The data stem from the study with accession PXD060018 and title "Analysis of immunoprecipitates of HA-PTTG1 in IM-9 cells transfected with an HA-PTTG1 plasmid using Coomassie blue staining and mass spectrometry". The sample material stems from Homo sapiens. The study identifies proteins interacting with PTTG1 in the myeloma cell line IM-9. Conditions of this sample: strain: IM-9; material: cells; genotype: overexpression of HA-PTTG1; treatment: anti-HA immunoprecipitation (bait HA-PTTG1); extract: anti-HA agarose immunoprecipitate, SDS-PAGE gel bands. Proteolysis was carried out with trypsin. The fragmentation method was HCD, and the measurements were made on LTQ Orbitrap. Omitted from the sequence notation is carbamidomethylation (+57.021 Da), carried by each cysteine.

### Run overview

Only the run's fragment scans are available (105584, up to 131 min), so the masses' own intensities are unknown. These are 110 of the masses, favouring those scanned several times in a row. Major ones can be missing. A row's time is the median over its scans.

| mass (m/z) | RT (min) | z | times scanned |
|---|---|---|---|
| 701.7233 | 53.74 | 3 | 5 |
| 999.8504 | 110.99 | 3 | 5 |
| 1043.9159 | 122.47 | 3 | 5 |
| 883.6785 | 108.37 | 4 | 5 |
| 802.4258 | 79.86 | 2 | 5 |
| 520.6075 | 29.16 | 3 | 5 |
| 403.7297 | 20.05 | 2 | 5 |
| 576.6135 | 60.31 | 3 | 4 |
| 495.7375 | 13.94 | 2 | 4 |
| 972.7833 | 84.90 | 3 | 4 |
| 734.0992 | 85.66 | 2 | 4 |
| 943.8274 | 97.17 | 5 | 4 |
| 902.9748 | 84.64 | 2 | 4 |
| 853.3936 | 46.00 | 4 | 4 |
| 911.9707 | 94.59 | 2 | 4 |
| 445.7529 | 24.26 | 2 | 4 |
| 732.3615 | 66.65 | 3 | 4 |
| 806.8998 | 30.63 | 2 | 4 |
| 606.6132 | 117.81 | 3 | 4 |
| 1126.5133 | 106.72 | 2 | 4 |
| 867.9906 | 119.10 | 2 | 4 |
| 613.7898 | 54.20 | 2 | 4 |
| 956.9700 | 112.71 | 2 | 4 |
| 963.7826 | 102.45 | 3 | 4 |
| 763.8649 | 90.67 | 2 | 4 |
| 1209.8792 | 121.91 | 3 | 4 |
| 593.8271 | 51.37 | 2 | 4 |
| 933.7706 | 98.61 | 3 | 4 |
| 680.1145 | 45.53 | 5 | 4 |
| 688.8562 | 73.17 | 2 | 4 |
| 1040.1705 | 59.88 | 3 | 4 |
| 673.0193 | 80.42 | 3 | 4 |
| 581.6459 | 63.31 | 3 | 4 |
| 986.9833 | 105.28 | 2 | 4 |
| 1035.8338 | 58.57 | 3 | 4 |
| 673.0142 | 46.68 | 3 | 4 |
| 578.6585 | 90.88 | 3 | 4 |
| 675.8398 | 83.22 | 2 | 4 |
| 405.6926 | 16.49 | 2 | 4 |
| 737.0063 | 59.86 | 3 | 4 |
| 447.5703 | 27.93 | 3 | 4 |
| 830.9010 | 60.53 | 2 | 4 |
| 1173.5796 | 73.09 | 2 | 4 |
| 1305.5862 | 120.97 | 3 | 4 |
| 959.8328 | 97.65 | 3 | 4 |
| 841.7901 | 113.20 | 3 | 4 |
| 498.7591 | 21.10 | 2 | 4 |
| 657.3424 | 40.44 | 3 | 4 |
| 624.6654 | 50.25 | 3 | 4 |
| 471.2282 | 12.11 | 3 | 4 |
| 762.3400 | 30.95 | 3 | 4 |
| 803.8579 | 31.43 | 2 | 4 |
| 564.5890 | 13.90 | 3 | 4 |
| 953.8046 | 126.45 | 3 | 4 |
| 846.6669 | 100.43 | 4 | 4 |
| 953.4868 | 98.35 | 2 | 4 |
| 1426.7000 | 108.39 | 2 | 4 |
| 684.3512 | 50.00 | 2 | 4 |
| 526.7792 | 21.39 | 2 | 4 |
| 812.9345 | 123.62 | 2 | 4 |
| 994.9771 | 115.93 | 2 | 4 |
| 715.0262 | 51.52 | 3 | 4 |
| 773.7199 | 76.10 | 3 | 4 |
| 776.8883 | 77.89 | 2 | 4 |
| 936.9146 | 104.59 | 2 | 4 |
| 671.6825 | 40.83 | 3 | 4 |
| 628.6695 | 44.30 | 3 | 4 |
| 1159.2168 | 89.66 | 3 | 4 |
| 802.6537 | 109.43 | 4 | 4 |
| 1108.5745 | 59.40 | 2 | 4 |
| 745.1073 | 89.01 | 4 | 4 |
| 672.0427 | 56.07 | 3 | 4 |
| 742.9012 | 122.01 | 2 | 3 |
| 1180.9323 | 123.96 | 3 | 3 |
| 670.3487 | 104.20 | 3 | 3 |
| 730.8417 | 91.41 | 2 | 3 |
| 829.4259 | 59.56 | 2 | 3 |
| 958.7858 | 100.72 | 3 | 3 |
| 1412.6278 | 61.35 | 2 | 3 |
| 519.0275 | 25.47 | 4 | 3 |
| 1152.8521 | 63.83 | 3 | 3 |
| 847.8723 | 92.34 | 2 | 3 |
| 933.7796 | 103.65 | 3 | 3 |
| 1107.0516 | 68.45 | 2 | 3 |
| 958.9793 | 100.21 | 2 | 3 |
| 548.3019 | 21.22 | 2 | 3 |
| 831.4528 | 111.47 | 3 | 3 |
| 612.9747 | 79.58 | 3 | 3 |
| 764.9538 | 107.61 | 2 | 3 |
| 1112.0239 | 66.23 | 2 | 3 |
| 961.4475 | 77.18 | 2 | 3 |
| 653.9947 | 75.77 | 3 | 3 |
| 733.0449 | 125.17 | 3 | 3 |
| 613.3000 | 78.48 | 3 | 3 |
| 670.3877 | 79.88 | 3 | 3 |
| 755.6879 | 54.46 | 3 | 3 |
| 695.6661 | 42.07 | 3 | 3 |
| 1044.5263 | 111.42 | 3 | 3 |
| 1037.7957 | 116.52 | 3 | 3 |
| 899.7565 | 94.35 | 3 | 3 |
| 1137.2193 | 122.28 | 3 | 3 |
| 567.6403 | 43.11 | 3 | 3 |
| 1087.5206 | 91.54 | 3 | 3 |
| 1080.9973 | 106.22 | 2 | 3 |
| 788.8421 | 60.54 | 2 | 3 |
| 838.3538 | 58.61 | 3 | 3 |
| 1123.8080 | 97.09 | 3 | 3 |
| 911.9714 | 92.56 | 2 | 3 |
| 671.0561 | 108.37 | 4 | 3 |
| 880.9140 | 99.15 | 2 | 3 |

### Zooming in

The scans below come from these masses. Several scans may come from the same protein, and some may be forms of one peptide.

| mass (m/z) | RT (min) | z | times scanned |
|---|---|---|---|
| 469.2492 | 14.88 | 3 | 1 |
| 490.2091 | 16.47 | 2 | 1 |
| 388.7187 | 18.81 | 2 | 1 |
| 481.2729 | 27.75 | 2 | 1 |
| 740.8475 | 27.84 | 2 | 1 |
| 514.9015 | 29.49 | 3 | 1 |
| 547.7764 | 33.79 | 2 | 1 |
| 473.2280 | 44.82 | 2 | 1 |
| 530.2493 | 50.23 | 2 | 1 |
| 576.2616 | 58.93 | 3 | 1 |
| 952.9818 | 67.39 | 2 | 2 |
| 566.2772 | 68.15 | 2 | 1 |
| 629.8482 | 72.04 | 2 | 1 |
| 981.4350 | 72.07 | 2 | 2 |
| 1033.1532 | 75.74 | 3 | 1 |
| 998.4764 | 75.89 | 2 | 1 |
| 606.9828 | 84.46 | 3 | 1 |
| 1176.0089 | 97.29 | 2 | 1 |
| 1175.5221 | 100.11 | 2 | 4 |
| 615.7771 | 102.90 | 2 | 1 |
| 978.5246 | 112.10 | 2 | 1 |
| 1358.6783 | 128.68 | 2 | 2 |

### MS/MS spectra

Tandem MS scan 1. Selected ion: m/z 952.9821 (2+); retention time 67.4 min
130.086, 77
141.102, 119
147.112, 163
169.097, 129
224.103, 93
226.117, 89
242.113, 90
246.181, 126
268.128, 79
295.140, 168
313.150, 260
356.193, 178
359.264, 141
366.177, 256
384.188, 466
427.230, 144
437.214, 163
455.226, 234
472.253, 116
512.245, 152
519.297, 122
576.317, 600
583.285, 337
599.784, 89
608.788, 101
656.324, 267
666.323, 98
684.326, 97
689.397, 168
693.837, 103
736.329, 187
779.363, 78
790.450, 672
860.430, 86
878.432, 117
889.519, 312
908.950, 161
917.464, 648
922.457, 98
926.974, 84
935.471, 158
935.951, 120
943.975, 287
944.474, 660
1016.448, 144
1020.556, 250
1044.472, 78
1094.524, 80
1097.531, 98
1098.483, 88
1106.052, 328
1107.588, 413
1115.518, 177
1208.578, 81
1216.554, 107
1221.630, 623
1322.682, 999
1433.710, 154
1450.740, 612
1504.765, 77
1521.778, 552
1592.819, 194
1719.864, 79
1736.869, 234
Peak annotations: 147.112 = y1 +K; 246.181 = y2 +V; 359.264 = y3 +L; 519.297 = y4 +C; 576.317 = y5 +G; 689.397 = y6 +L; 790.450 = y7 +T; 889.519 = y8 +V; 1020.556 = y9 +M; 1107.588 = y10 +S; 1221.630 = y11 +N; 1322.682 = y12 +T; 1450.740 = y13 +Q; 1521.778 = y14 +A; 1592.819 = y15 +A; 1736.869 = y17 +GS; 917.464 = y18++ +P; 169.097 = b2 +AP; 226.117 = b3 +G; 313.150 = b4 +S; 384.188 = b5 +A; 455.226 = b6 +A; 583.285 = b7 +Q; 684.326 = b8 +T; 1016.448 = b11 +NSM; 1115.518 = b12 +V; 1216.554 = b13 +T; 130.086 = y1-NH3; 1433.710 = y13-NH3; 1504.765 = y14-NH3; 860.430 = y17-NH3++; 908.950 = y18-NH3++; 295.140 = b4-H2O; 366.177 = b5-H2O; 437.214 = b6-H2O; 666.323 = b8-H2O; 1098.483 = b12-NH3; 141.102 = a2; 356.193 = a5; 427.230 = a6; 943.975 = parent-H2O++; 944.474 = parent-NH3++; 224.103 = PGS-H2O internal; 242.113 = PGS internal; 512.245 = PGSAAQ internal
First choice: APGSAAQTNSMVTLGCLVK
How sure: 0.99

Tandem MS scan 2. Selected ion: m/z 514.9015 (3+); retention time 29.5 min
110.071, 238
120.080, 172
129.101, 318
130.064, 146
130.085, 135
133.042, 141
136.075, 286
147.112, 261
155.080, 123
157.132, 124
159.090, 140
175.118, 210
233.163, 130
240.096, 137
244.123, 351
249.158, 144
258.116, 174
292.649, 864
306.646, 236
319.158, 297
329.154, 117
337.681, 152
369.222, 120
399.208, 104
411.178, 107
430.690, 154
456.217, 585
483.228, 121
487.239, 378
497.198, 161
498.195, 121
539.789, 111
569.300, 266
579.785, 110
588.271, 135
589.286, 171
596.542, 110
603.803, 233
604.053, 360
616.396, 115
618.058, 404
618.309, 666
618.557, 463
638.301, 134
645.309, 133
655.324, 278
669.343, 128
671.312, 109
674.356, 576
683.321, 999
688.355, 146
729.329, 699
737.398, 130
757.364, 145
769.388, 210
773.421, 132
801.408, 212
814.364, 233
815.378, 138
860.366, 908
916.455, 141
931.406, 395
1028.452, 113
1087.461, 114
Peak annotations: 147.112 = y1 +K; 319.158 = y3 +GD; 456.217 = y4 +H; 569.300 = y5 +I; 729.329 = y6 +C; 860.366 = y7 +M; 430.690 = y7++; 931.406 = y8 +A; 1028.452 = y9 +P; 329.154 = b3 +RDG; 306.646 = b5++ +WP; 683.321 = b6 +A; 814.364 = b7 +M; 129.101 = y1-H2O; 130.085 = y1-NH3; 655.324 = a6; 411.178 = CIH internal; 110.071 = imm. H; 133.042 = imm. C(cam); 159.090 = imm. W
First choice: RDGWPAMCIHGDK
How sure: 0.99
Source protein: Probable ATP-dependent RNA helicase DDX17 (DDX17, Q92841)

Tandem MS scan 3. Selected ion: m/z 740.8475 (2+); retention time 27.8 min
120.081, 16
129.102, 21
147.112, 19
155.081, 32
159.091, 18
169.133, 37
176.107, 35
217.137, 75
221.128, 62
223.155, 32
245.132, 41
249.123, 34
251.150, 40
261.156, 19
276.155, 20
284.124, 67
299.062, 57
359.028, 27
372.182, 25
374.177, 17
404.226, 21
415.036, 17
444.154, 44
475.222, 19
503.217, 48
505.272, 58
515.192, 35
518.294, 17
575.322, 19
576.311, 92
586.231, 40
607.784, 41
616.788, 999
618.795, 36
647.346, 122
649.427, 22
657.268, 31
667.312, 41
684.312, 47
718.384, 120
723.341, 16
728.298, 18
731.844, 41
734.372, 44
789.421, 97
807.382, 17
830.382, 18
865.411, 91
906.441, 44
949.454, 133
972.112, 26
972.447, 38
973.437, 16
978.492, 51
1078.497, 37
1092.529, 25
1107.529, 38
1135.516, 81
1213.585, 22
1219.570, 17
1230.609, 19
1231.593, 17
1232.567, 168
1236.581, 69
Peak annotations: 147.112 = y1 +K; 261.156 = y2 +N; 518.294 = y4 +KE; 734.372 = y6 +SE; 865.411 = y7 +M; 978.492 = y8 +I; 1107.529 = y9 +E; 1236.581 = y10 +E; 618.795 = y10++; 684.312 = y11++ +M; 245.132 = b2 +LM; 374.177 = b3 +E; 503.217 = b4 +E; 129.102 = y1-H2O; 217.137 = a2; 475.222 = a4; 731.844 = parent-H2O++
First choice: LMEEIMSEKENK
How sure: 0.90
Source protein: Probable ATP-dependent RNA helicase DDX5 (DDX5, P17844)

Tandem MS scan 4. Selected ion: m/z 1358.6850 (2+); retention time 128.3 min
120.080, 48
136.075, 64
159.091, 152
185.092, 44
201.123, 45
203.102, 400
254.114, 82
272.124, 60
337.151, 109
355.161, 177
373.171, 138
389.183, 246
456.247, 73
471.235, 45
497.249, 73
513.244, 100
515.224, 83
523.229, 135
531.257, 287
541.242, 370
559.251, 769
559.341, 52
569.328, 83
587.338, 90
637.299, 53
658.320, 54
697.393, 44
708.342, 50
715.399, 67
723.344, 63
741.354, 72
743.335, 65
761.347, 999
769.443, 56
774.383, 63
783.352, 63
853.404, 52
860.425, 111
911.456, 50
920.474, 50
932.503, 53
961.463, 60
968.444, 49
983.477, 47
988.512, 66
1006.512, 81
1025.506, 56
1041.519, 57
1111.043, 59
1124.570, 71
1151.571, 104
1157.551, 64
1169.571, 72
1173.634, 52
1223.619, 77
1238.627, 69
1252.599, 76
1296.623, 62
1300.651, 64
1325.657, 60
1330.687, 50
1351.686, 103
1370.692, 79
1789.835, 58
Peak annotations: 203.102 = y2 +PS; 389.183 = y3 +W; 761.347 = y7; 860.425 = y8 +V; 961.463 = y9 +T; 1173.634 = y11 +LV; 201.123 = b2 +TV; 587.338 = b6; 715.399 = b7 +Q; 1006.512 = b10 +SGF; 1169.571 = b11 +Y; 185.092 = y2-H2O; 559.251 = y5-H2O; 743.335 = y7-H2O; 456.247 = b5-H2O; 569.328 = b6-H2O; 697.393 = b7-H2O; 988.512 = b10-H2O; 1151.571 = b11-H2O; 1238.627 = b12-H2O; 1351.686 = b13-H2O; 559.341 = a6; 254.114 = PSS-H2O internal; 272.124 = PSS internal; 373.171 = PSST internal; 120.080 = imm. F; 136.075 = imm. Y; 159.091 = imm. W
First choice: TVSSVLQSGFYSLSSLVTVPSSTWPS
How sure: 0.90

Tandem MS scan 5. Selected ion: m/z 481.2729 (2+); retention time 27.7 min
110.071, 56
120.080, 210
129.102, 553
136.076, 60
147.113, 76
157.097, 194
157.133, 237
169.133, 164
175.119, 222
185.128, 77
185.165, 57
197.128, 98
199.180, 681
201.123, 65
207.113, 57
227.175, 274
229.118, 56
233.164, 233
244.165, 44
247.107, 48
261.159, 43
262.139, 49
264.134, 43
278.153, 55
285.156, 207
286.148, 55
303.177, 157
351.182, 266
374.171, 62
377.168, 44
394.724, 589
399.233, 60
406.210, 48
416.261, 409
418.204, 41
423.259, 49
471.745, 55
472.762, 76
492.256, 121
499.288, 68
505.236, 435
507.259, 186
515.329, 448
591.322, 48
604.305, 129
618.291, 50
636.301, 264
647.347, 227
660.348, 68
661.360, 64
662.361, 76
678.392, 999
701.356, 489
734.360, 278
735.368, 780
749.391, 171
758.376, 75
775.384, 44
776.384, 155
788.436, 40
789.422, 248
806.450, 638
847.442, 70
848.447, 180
Peak annotations: 147.113 = y1 +K; 278.153 = y2 +M; 406.210 = y3 +Q; 507.259 = y4 +T; 636.301 = y5 +E; 735.368 = y6 +V; 848.447 = y7 +L; 227.175 = b2 +LL; 129.102 = y1-H2O; 618.291 = y5-H2O; 199.180 = a2; 472.762 = parent-NH3++
First choice: LLVETQMK
How sure: 0.99
Source protein: SWI/SNF complex subunit SMARCC2 (SMARCC2, Q8TAQ2) (or a close relative)

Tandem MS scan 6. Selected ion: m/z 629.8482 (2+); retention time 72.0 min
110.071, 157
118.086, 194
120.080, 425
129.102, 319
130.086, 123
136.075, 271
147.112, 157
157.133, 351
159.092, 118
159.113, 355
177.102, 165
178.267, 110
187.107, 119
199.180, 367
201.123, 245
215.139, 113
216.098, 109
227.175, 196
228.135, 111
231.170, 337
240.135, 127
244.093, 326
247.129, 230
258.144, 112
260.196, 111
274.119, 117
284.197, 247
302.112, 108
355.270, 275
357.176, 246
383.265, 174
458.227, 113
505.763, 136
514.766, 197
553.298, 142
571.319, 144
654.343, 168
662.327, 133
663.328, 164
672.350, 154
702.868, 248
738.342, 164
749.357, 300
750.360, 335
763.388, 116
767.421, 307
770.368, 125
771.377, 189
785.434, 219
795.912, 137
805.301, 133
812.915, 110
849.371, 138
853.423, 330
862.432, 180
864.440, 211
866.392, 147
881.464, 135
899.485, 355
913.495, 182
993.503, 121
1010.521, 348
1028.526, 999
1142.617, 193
Peak annotations: 118.086 = y1 +V; 231.170 = y2 +L; 258.144 = b2 +EK; 672.350 = b6; 785.434 = b7 +I; 899.485 = b8 +N; 1028.526 = b9 +E; 514.766 = b9++; 240.135 = b2-H2O; 553.298 = b5-H2O; 654.343 = b6-H2O; 767.421 = b7-H2O; 881.464 = b8-H2O; 1010.521 = b9-H2O; 505.763 = b9-H2O++; 357.176 = INE internal; 458.227 = TINE internal
First choice: EKLEATINELV
How sure: 0.99
Source protein: Thioredoxin (TXN, P10599)

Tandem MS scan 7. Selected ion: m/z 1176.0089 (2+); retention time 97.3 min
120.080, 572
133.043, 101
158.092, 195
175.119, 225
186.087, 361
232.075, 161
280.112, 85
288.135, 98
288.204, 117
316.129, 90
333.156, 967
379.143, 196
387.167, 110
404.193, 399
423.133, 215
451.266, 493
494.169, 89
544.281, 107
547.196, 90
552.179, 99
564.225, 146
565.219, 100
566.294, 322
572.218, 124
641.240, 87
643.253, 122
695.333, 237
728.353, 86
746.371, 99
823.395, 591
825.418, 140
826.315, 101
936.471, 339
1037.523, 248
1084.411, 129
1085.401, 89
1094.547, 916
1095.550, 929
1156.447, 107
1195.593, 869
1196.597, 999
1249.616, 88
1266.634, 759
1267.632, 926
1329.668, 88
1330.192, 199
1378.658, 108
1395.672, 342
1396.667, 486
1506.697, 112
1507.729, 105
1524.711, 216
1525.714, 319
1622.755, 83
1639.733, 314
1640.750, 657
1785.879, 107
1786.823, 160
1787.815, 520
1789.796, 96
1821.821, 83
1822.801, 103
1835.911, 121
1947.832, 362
Peak annotations: no assignments
First choice: unassigned

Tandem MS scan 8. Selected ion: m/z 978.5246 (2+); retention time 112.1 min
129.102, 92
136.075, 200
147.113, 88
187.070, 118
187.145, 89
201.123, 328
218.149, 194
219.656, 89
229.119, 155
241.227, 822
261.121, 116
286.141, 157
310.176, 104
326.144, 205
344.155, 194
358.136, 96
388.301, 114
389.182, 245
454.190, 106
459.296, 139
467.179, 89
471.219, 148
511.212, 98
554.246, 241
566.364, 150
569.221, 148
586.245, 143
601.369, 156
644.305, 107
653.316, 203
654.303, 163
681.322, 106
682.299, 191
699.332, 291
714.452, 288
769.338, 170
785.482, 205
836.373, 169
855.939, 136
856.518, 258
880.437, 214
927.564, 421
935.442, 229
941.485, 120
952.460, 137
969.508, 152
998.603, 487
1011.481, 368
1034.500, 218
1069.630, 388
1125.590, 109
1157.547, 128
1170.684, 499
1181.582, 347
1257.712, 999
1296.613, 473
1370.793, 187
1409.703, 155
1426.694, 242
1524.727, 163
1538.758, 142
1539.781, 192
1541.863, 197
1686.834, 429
Peak annotations: 218.149 = y2 +KA; 459.296 = y5 +AAV; 601.369 = y7 +AA; 714.452 = y8 +L; 785.482 = y9 +A; 856.518 = y10 +A; 927.564 = y11 +A; 998.603 = y12 +A; 1069.630 = y13 +A; 1170.684 = y14 +T; 1257.712 = y15 +S; 1370.793 = y16 +L; 1541.863 = y18 +GN; 229.119 = b2 +DI; 286.141 = b3 +G; 586.245 = b6 +EGN; 699.332 = b7 +L; 1426.694 = b16; 855.939 = y20-NH3++; 454.190 = b5-H2O; 569.221 = b6-NH3; 681.322 = b7-H2O; 682.299 = b7-NH3; 769.338 = b8-NH3; 1011.481 = b11-H2O; 1409.703 = b16-NH3; 201.123 = a2; 969.508 = parent-H2O++; 187.070 = GE internal; 358.136 = GEGN internal
First choice: DIGEGNLSTAAAAALAAAAVKA
How sure: 0.99
Source protein: SWI/SNF complex subunit SMARCC2 (SMARCC2, Q8TAQ2)

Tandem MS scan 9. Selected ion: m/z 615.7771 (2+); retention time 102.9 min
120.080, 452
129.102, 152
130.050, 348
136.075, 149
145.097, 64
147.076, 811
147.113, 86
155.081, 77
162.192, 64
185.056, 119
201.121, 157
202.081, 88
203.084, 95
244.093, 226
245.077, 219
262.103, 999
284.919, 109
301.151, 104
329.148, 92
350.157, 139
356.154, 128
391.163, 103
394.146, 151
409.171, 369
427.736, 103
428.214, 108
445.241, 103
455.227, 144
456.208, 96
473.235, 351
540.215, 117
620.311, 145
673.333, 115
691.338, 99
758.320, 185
Peak annotations: 147.076 = y1 +Q; 262.103 = y2 +D; 409.171 = y3 +F; 540.215 = y4 +M; 758.320 = y6 +FA; 473.235 = b5; 620.311 = b6 +F; 691.338 = b7 +A; 130.050 = y1-NH3; 244.093 = y2-H2O; 245.077 = y2-NH3; 391.163 = y3-H2O; 155.081 = b2-H2O; 356.154 = b4-H2O; 455.227 = b5-H2O; 456.208 = b5-NH3; 673.333 = b7-H2O; 145.097 = a2; 445.241 = a5; 202.081 = SN internal; 203.084 = AM internal; 301.151 = SNV internal; 120.080 = imm. F
First choice: ATSNVFAMFDQ
How sure: 0.99
Source protein: Myosin regulatory light chain 12A (MYL12A, P19105) (or a close relative)

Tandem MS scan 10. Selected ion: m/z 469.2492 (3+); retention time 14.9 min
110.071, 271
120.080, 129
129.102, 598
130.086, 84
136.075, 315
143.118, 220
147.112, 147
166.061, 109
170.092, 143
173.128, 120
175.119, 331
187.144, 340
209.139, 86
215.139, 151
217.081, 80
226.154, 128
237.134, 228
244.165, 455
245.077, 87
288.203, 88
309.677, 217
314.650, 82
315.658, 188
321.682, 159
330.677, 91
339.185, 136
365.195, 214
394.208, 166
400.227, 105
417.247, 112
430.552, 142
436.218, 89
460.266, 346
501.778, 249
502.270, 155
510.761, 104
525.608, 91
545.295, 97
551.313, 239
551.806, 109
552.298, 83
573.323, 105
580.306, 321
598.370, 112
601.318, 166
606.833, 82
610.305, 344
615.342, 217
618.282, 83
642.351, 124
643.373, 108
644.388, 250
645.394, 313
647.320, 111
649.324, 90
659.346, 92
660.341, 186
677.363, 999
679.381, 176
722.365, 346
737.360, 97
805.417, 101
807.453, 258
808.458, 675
Peak annotations: 175.119 = y1 +R; 417.247 = y3 +LE; 580.306 = y4 +Y; 677.363 = y5 +P; 339.185 = y5++; 805.417 = y6 +Q; 237.134 = b2 +VH; 601.318 = b5 +INH; 365.195 = b6++ +Q; 659.346 = y5-H2O; 660.341 = y5-NH3; 330.677 = y5-NH3++; 394.208 = y6-H2O++; 209.139 = a2; 573.323 = a5; 110.071 = imm. H; 136.075 = imm. Y
First choice: VHINHQPYLER
How sure: 0.99
Source protein: Probable ATP-dependent RNA helicase DDX17 (DDX17, Q92841)

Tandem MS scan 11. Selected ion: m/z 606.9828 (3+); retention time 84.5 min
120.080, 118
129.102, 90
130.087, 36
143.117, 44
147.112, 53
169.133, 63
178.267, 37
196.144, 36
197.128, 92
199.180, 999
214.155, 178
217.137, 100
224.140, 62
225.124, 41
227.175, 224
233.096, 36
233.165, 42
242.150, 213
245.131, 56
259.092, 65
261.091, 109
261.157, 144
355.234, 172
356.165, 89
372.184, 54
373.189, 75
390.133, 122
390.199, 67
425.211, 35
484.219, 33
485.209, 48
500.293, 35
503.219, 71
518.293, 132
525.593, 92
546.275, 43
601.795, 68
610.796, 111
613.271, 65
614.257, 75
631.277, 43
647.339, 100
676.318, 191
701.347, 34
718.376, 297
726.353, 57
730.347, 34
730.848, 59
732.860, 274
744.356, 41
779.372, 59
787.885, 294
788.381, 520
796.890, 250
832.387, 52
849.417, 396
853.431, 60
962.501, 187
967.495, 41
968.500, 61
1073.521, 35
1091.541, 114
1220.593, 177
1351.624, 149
Peak annotations: 147.112 = y1 +K; 261.157 = y2 +N; 390.199 = y3 +E; 518.293 = y4 +K; 647.339 = y5 +E; 718.376 = y6 +A; 849.417 = y7 +M; 425.211 = y7++; 962.501 = y8 +I; 1091.541 = y9 +E; 546.275 = y9++; 1220.593 = y10 +E; 610.796 = y10++; 1351.624 = y11 +M; 676.318 = y11++; 732.860 = y12++ +L; 796.890 = y13++ +Q; 853.431 = y14++ +I; 227.175 = b2 +LI; 355.234 = b3 +Q; 129.102 = y1-H2O; 130.087 = y1-NH3; 701.347 = y6-NH3; 832.387 = y7-NH3; 601.795 = y10-H2O++; 787.885 = y13-H2O++; 788.381 = y13-NH3++; 199.180 = a2; 214.155 = IQ-CO internal; 217.137 = LM-CO internal; 233.096 = ME-CO internal; 242.150 = IQ internal; 245.131 = LM internal; 259.092 = EE internal; 261.091 = ME internal; 373.189 = QLM internal; 390.133 = MEE internal; 503.219 = LMEE internal
First choice: LIQLMEEIMAEKENK
How sure: 0.99
Source protein: Probable ATP-dependent RNA helicase DDX17 (DDX17, Q92841)

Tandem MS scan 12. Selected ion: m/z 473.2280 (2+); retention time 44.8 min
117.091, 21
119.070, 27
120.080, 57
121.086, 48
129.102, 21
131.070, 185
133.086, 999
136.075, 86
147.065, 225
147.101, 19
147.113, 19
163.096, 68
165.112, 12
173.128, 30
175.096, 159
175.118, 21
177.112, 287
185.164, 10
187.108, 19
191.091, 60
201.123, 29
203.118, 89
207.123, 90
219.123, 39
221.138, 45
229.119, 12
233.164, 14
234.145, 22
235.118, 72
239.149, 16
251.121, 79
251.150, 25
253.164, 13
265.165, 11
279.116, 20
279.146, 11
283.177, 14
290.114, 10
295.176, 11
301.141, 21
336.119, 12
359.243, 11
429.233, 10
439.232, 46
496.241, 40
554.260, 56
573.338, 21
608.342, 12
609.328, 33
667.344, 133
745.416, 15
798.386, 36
Peak annotations: 175.118 = y1 +R; 439.232 = y3 +TY; 554.260 = y4 +D; 667.344 = y5 +I; 798.386 = y6 +M; 279.116 = b2 +FM; 251.121 = a2; 120.080 = imm. F; 136.075 = imm. Y
First choice: FMIDTYR
How sure: 0.80
Source protein: SWI/SNF complex subunit SMARCC2 (SMARCC2, Q8TAQ2) (or a close relative), if the peptide is right

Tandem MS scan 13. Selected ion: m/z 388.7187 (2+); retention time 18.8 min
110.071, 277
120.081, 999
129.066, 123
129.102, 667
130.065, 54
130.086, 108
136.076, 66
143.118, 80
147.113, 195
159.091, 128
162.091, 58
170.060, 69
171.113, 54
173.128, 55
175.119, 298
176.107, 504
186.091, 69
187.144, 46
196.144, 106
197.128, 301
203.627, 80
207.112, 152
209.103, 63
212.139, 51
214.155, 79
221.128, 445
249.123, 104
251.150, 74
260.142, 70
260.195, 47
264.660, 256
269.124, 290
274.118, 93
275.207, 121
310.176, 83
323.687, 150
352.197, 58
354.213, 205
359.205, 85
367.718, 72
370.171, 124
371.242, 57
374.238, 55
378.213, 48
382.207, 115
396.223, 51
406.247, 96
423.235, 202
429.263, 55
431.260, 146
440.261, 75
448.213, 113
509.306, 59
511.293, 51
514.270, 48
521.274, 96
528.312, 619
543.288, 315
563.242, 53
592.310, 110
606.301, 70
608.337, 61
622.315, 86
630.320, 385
Peak annotations: 147.113 = y1 +K; 260.195 = y2 +L; 374.238 = y3 +N; 431.260 = y4 +G; 528.312 = y5 +P; 264.660 = y5++; 249.123 = b2 +FT; 630.320 = b6; 129.102 = y1-H2O; 130.086 = y1-NH3; 221.128 = a2; 269.124 = PGN internal; 370.171 = TPGN internal; 382.207 = PGNL internal; 120.081 = imm. F
First choice: FTPGNLK
How sure: 0.95
Source protein: Probable ATP-dependent RNA helicase DDX17 (DDX17, Q92841)

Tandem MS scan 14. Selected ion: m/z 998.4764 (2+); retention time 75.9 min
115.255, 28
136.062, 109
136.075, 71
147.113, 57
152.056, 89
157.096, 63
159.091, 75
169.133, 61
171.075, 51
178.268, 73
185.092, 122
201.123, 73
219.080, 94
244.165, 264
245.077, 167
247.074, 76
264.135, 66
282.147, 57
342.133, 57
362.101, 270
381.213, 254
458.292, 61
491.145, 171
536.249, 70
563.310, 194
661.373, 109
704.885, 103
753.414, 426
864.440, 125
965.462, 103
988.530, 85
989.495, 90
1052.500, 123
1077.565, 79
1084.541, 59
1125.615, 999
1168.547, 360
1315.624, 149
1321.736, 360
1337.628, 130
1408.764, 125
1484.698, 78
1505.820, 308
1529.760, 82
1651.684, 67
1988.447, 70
Peak annotations: 147.113 = y1 +K; 244.165 = y2 +P; 458.292 = y4 +TL; 1125.615 = y10; 563.310 = y10++; 1321.736 = y12 +PV; 661.373 = y12++; 1408.764 = y13 +S; 704.885 = y13++; 1505.820 = y14 +P; 753.414 = y14++; 247.074 = b2 +DM; 362.101 = b3 +D; 491.145 = b4 +E; 219.080 = a2; 157.096 = PS-CO internal; 185.092 = PS internal; 201.123 = VT internal; 245.077 = DE internal; 264.135 = PSP-H2O internal; 282.147 = PSP internal; 381.213 = PSPV internal
First choice: DMDEPSPVPNVEEVTLPK
How sure: 0.90
Source protein: SWI/SNF complex subunit SMARCC2 (SMARCC2, Q8TAQ2)

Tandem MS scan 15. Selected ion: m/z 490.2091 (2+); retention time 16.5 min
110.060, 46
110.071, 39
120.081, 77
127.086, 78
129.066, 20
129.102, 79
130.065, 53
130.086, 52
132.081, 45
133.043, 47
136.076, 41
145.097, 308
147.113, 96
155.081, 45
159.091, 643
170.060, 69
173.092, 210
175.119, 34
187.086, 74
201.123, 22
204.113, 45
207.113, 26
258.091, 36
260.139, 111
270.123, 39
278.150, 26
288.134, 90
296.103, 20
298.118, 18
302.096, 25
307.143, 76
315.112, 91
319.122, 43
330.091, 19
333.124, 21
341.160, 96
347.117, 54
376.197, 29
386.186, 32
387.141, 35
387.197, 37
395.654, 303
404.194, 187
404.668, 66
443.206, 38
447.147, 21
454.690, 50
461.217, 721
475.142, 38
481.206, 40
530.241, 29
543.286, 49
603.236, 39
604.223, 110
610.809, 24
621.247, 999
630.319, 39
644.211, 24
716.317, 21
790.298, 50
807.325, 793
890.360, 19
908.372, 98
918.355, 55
Peak annotations: 147.113 = y1 +K; 307.143 = y2 +C; 404.194 = y3 +P; 461.217 = y4 +G; 621.247 = y5 +C; 807.325 = y6 +W; 908.372 = y7 +T; 454.690 = y7++; 173.092 = b2 +AT; 129.102 = y1-H2O; 130.086 = y1-NH3; 386.186 = y3-H2O; 443.206 = y4-H2O; 604.223 = y5-NH3; 790.298 = y6-NH3; 395.654 = y6-NH3++; 890.360 = y7-H2O; 155.081 = b2-H2O; 341.160 = b3-H2O; 145.097 = a2; 481.206 = parent-H2O++; 258.091 = PC internal; 260.139 = TW-CO internal; 270.123 = TW-H2O internal; 288.134 = TW internal; 315.112 = CGP internal; 319.122 = WC-CO internal; 347.117 = WC internal; 475.142 = CGPC internal; 133.043 = imm. C(cam); 159.091 = imm. W
First choice: ATWCGPCK
How sure: 0.99
Source protein: Thioredoxin (TXN, P10599)

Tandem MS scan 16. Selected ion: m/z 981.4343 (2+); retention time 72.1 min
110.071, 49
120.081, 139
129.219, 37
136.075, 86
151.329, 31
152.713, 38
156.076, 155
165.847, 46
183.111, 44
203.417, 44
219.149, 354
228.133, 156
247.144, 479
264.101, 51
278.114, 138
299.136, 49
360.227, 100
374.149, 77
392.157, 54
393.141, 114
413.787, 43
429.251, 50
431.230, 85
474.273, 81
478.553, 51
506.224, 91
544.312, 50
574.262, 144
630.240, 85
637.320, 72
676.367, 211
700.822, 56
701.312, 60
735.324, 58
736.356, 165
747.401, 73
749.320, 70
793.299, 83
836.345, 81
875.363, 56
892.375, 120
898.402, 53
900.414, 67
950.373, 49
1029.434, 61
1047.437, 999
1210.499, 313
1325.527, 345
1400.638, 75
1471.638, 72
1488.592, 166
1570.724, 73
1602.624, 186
Peak annotations: 156.076 = y1 +H; 836.345 = y7; 1047.437 = y9 +PN; 1210.499 = y10 +Y; 1325.527 = y11 +D; 1488.592 = y12 +Y; 1602.624 = y13 +N; 247.144 = b2 +FV; 360.227 = b3 +I; 474.273 = b4 +N; 1029.434 = y9-H2O; 793.299 = y13-NH3++; 898.402 = b7-NH3; 219.149 = a2; 228.133 = IN internal; 278.114 = NY internal; 299.136 = PNS internal; 393.141 = NYD internal; 506.224 = INYD internal; 630.240 = PNSSED internal; 110.071 = imm. H; 120.081 = imm. F; 136.075 = imm. Y
First choice: FVINYDYPNSSEDYVH
How sure: 0.99
Source protein: Probable ATP-dependent RNA helicase DDX17 (DDX17, Q92841)

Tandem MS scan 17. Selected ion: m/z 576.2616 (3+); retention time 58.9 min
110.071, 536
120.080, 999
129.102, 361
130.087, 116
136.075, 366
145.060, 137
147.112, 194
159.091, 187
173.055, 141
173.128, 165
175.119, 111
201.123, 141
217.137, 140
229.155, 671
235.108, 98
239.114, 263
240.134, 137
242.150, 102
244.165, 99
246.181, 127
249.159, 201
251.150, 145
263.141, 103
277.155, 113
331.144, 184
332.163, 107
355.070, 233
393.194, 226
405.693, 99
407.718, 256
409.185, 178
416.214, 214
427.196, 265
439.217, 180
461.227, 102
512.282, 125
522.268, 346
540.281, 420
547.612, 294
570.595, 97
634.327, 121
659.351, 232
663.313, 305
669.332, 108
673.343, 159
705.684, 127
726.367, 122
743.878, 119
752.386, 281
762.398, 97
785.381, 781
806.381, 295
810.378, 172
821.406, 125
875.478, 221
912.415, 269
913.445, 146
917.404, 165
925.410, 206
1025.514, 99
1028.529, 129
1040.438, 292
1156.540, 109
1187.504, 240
Peak annotations: 147.112 = y1 +K; 439.217 = y3 +YE; 663.313 = y5 +SH; 332.163 = y5++; 810.378 = y6 +F; 405.693 = y6++; 925.410 = y7 +D; 1040.438 = y8 +D; 1187.504 = y9 +F; 239.114 = b2 +HT; 427.196 = b4 +TS; 540.281 = b5 +I; 917.404 = b8 +FDD; 129.102 = y1-H2O; 130.087 = y1-NH3; 409.185 = b4-H2O; 522.268 = b5-H2O; 669.332 = b6-H2O; 512.282 = a5; 173.128 = SI-CO internal; 201.123 = SI internal; 235.108 = FS internal; 110.071 = imm. H; 120.080 = imm. F; 136.075 = imm. Y
First choice: HTTSIFDDFSHYEK
How sure: 0.99
Source protein: YTH domain-containing family protein 2 (YTHDF2, Q9Y5A9)

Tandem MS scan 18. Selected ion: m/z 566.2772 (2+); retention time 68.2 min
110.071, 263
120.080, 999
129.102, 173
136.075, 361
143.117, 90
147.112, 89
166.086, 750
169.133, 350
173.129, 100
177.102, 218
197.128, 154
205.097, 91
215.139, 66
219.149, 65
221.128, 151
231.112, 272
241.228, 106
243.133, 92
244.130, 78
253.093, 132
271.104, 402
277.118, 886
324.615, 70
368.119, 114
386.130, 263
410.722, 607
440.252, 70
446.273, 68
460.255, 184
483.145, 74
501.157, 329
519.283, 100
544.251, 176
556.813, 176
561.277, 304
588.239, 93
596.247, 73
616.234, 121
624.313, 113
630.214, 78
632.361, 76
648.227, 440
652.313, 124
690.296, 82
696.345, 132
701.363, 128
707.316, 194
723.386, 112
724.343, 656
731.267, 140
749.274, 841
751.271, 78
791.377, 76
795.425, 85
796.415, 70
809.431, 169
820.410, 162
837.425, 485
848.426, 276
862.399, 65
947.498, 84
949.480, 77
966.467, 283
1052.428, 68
Peak annotations: 166.086 = y1 +F; 561.277 = b5; 724.343 = b6 +Y; 837.425 = b7 +I; 966.467 = b8 +E; 277.118 = y2-H2O; 544.251 = b5-NH3; 707.316 = b6-NH3; 696.345 = a6; 809.431 = a7; 120.080 = imm. F; 136.075 = imm. Y
First choice: KGNFNYIEF
How sure: 0.98
Source protein: Myosin regulatory light chain 12A (MYL12A, P19105) (or a close relative)

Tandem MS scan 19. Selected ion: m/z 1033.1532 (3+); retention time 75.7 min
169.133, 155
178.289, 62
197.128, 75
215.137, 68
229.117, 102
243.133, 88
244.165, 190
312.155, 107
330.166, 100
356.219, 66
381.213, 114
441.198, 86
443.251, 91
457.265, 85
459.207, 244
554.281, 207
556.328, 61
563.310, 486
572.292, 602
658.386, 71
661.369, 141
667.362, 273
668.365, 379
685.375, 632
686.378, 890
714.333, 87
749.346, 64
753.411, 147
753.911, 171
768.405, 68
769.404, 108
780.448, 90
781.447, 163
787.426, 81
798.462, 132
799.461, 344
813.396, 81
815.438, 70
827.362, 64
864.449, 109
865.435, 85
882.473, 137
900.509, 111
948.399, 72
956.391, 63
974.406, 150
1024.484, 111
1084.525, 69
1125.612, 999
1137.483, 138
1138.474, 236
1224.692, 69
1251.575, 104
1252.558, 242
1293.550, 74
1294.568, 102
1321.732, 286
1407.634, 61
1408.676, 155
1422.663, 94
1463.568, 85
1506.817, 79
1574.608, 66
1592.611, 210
Compared with scan 14, this peptide measures about 1101.50 Da heavier. Recurring here: scan 14's y2, y10, y10++, y12, y12++ and y14++. Moved by the same mass: that scan's b4 to 1592.611 (b13 here).
Peak annotations: 244.165 = y2 +PK; 1125.612 = y10; 563.310 = y10++; 1224.692 = y11 +V; 1321.732 = y12 +P; 661.369 = y12++; 753.411 = y14++ +PS; 1463.568 = b12; 1592.611 = b13 +E; 956.391 = b8-H2O; 1574.608 = b13-H2O; 312.155 = DLT-H2O internal; 330.166 = DLT internal; 381.213 = PSPV internal; 443.251 = EVTL internal; 459.207 = EDLT internal; 753.911 = y14++ iso1
First choice: EEEQEDLTKDMDEPSPVPNVEEVTLPK
How sure: 0.90
Source protein: SWI/SNF complex subunit SMARCC2 (SMARCC2, Q8TAQ2)

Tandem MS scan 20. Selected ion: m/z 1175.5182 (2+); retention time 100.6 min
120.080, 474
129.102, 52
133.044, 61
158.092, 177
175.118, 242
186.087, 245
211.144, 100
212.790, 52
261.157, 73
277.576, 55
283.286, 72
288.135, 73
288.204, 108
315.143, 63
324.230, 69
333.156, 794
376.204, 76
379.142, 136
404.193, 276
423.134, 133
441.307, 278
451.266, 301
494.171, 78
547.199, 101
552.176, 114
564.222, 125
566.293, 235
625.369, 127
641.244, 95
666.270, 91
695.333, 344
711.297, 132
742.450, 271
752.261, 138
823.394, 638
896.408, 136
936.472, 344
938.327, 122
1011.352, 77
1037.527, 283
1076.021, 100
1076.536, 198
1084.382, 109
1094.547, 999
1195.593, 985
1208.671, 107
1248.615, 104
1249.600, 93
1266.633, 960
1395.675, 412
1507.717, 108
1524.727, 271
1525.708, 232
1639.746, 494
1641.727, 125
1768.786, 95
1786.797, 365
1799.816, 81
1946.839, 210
Peak annotations: 175.118 = y1 +R; 288.204 = y2 +L; 451.266 = y3 +Y; 566.293 = y4 +D; 695.333 = y5 +E; 823.394 = y6 +Q; 936.472 = y7 +I; 1037.527 = y8 +T; 1094.547 = y9 +G; 1195.593 = y10 +T; 1266.633 = y11 +A; 1395.675 = y12 +E; 1524.727 = y13 +E; 1639.746 = y14 +D; 1946.839 = y16 +CF; 186.087 = b2 +NA; 333.156 = b3 +F; 404.193 = b4 +A; 564.222 = b5 +C; 711.297 = b6 +F; 1076.536 = y9-H2O; 1248.615 = y11-H2O; 1249.600 = y11-NH3; 315.143 = b3-H2O; 547.199 = b5-NH3; 938.327 = b8-NH3; 158.092 = a2; 379.142 = FAC internal; 423.134 = CFD internal; 494.171 = ACFD internal; 552.176 = CFDE internal; 120.080 = imm. F; 133.044 = imm. C(cam)
First choice: NAFACFDEEATGTIQEDYLR
How sure: 0.99
Source protein: Myosin regulatory light chain 12A (MYL12A, P19105) (or a close relative)

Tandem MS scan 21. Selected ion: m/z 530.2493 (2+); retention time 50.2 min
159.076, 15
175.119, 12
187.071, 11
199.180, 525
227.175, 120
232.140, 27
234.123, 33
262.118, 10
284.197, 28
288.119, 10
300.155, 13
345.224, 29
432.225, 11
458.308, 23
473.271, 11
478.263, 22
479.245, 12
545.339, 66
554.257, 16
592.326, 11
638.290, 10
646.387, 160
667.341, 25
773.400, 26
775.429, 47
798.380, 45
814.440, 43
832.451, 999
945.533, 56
Peak annotations: 175.119 = y1 +R; 554.257 = y4 +DTY; 667.341 = y5 +I; 798.380 = y6 +M; 262.118 = b2 +NF; 234.123 = a2
First choice: NFMIDTYR
How sure: 0.90
Source protein: SWI/SNF complex subunit SMARCC2 (SMARCC2, Q8TAQ2) (or a close relative)

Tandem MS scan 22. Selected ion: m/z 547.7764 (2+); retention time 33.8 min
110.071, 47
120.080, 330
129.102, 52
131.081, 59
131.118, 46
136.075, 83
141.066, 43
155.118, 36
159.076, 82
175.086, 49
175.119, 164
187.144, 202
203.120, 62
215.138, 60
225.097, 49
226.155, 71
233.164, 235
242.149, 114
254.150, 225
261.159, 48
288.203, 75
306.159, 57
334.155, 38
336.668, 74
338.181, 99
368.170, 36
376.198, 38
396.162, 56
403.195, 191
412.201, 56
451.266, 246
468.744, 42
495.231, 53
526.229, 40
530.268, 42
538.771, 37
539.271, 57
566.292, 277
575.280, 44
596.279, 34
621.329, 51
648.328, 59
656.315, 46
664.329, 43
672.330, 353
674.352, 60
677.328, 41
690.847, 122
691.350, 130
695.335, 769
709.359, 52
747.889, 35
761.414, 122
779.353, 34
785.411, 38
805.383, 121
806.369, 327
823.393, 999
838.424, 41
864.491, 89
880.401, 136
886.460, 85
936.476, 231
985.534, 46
Relative to scan 20, the neutral mass is about 1255.48 Da lighter. Shared peaks include scan 20's y1, y2, y3, y4, y5, y6 and y7.
Peak annotations: 175.119 = y1 +R; 288.203 = y2 +L; 451.266 = y3 +Y; 566.292 = y4 +D; 695.335 = y5 +E; 823.393 = y6 +Q; 412.201 = y6++; 936.476 = y7 +I; 468.744 = y7++; 159.076 = b2 +GT; 677.328 = y5-H2O; 805.383 = y6-H2O; 806.369 = y6-NH3; 403.195 = y6-H2O++; 141.066 = b2-H2O; 254.150 = b3-H2O; 131.081 = a2; 538.771 = parent-H2O++; 187.144 = TI-CO internal; 215.138 = TI internal; 242.149 = IQ internal; 136.075 = imm. Y
First choice: GTIQEDYLR
How sure: 0.99
Source protein: Myosin regulatory light chain 12A (MYL12A, P19105) (or a close relative)

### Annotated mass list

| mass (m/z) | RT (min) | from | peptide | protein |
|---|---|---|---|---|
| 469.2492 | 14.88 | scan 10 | VHINHQPYLER | DDX17 |
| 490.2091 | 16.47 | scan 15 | ATWCGPCK | TXN |
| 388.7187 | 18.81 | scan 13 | FTPGNLK | DDX17 |
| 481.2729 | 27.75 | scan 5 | LLVETQMK | SMARCC2 (or a close relative) |
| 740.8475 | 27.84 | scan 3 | LMEEIMSEKENK | DDX5 |
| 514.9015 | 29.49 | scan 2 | RDGWPAMCIHGDK | DDX17 |
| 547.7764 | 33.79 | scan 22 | GTIQEDYLR | MYL12A (or a close relative) |
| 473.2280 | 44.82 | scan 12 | FMIDTYR (uncertain) | SMARCC2 (or a close relative), if the peptide is right |
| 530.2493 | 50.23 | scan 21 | NFMIDTYR | SMARCC2 (or a close relative) |
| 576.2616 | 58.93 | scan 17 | HTTSIFDDFSHYEK | YTHDF2 |
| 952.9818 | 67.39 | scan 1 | APGSAAQTNSMVTLGCLVK | - |
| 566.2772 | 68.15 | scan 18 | KGNFNYIEF | MYL12A (or a close relative) |
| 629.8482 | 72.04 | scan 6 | EKLEATINELV | TXN |
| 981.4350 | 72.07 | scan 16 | FVINYDYPNSSEDYVH | DDX17 |
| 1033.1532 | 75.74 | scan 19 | EEEQEDLTKDMDEPSPVPNVEEVTLPK | SMARCC2 |
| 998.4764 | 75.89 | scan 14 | DMDEPSPVPNVEEVTLPK | SMARCC2 |
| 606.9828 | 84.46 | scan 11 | LIQLMEEIMAEKENK | DDX17 |
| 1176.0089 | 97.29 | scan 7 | unlabelled | - |
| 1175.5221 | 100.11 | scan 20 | NAFACFDEEATGTIQEDYLR | MYL12A (or a close relative) |
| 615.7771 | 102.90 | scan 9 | ATSNVFAMFDQ | MYL12A (or a close relative) |
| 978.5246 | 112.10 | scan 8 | DIGEGNLSTAAAAALAAAAVKA | SMARCC2 |
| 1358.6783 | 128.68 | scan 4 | TVSSVLQSGFYSLSSLVTVPSSTWPS | - |

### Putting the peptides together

- Scans 2, 10, 11, 13 and 16: 5 peptides of Probable ATP-dependent RNA helicase DDX17 (DDX17, Q92841). These scans cover residues 231-241, 406-420, 440-452, 489-504 and 522-528 of its 729 residues.
- Scans 5, 8, 14, 19 and 21: 5 peptides of SWI/SNF complex subunit SMARCC2 (SMARCC2, Q8TAQ2). These scans cover residues 333-359, 467-474, 852-873 and 890-897 of its 1214 residues. 2 of the peptides could also come from a close relative. Scan 12 may belong here too.
- Scans 6 and 15: 2 peptides of Thioredoxin (TXN, P10599). These scans cover residues 29-36 and 95-105 of its 105 residues.
- Scans 9, 18, 20 and 22: 4 peptides of Myosin regulatory light chain 12A (MYL12A, P19105). These scans cover residues 17-27, 104-123 and 150-158 of its 171 residues. Each could also come from a close relative.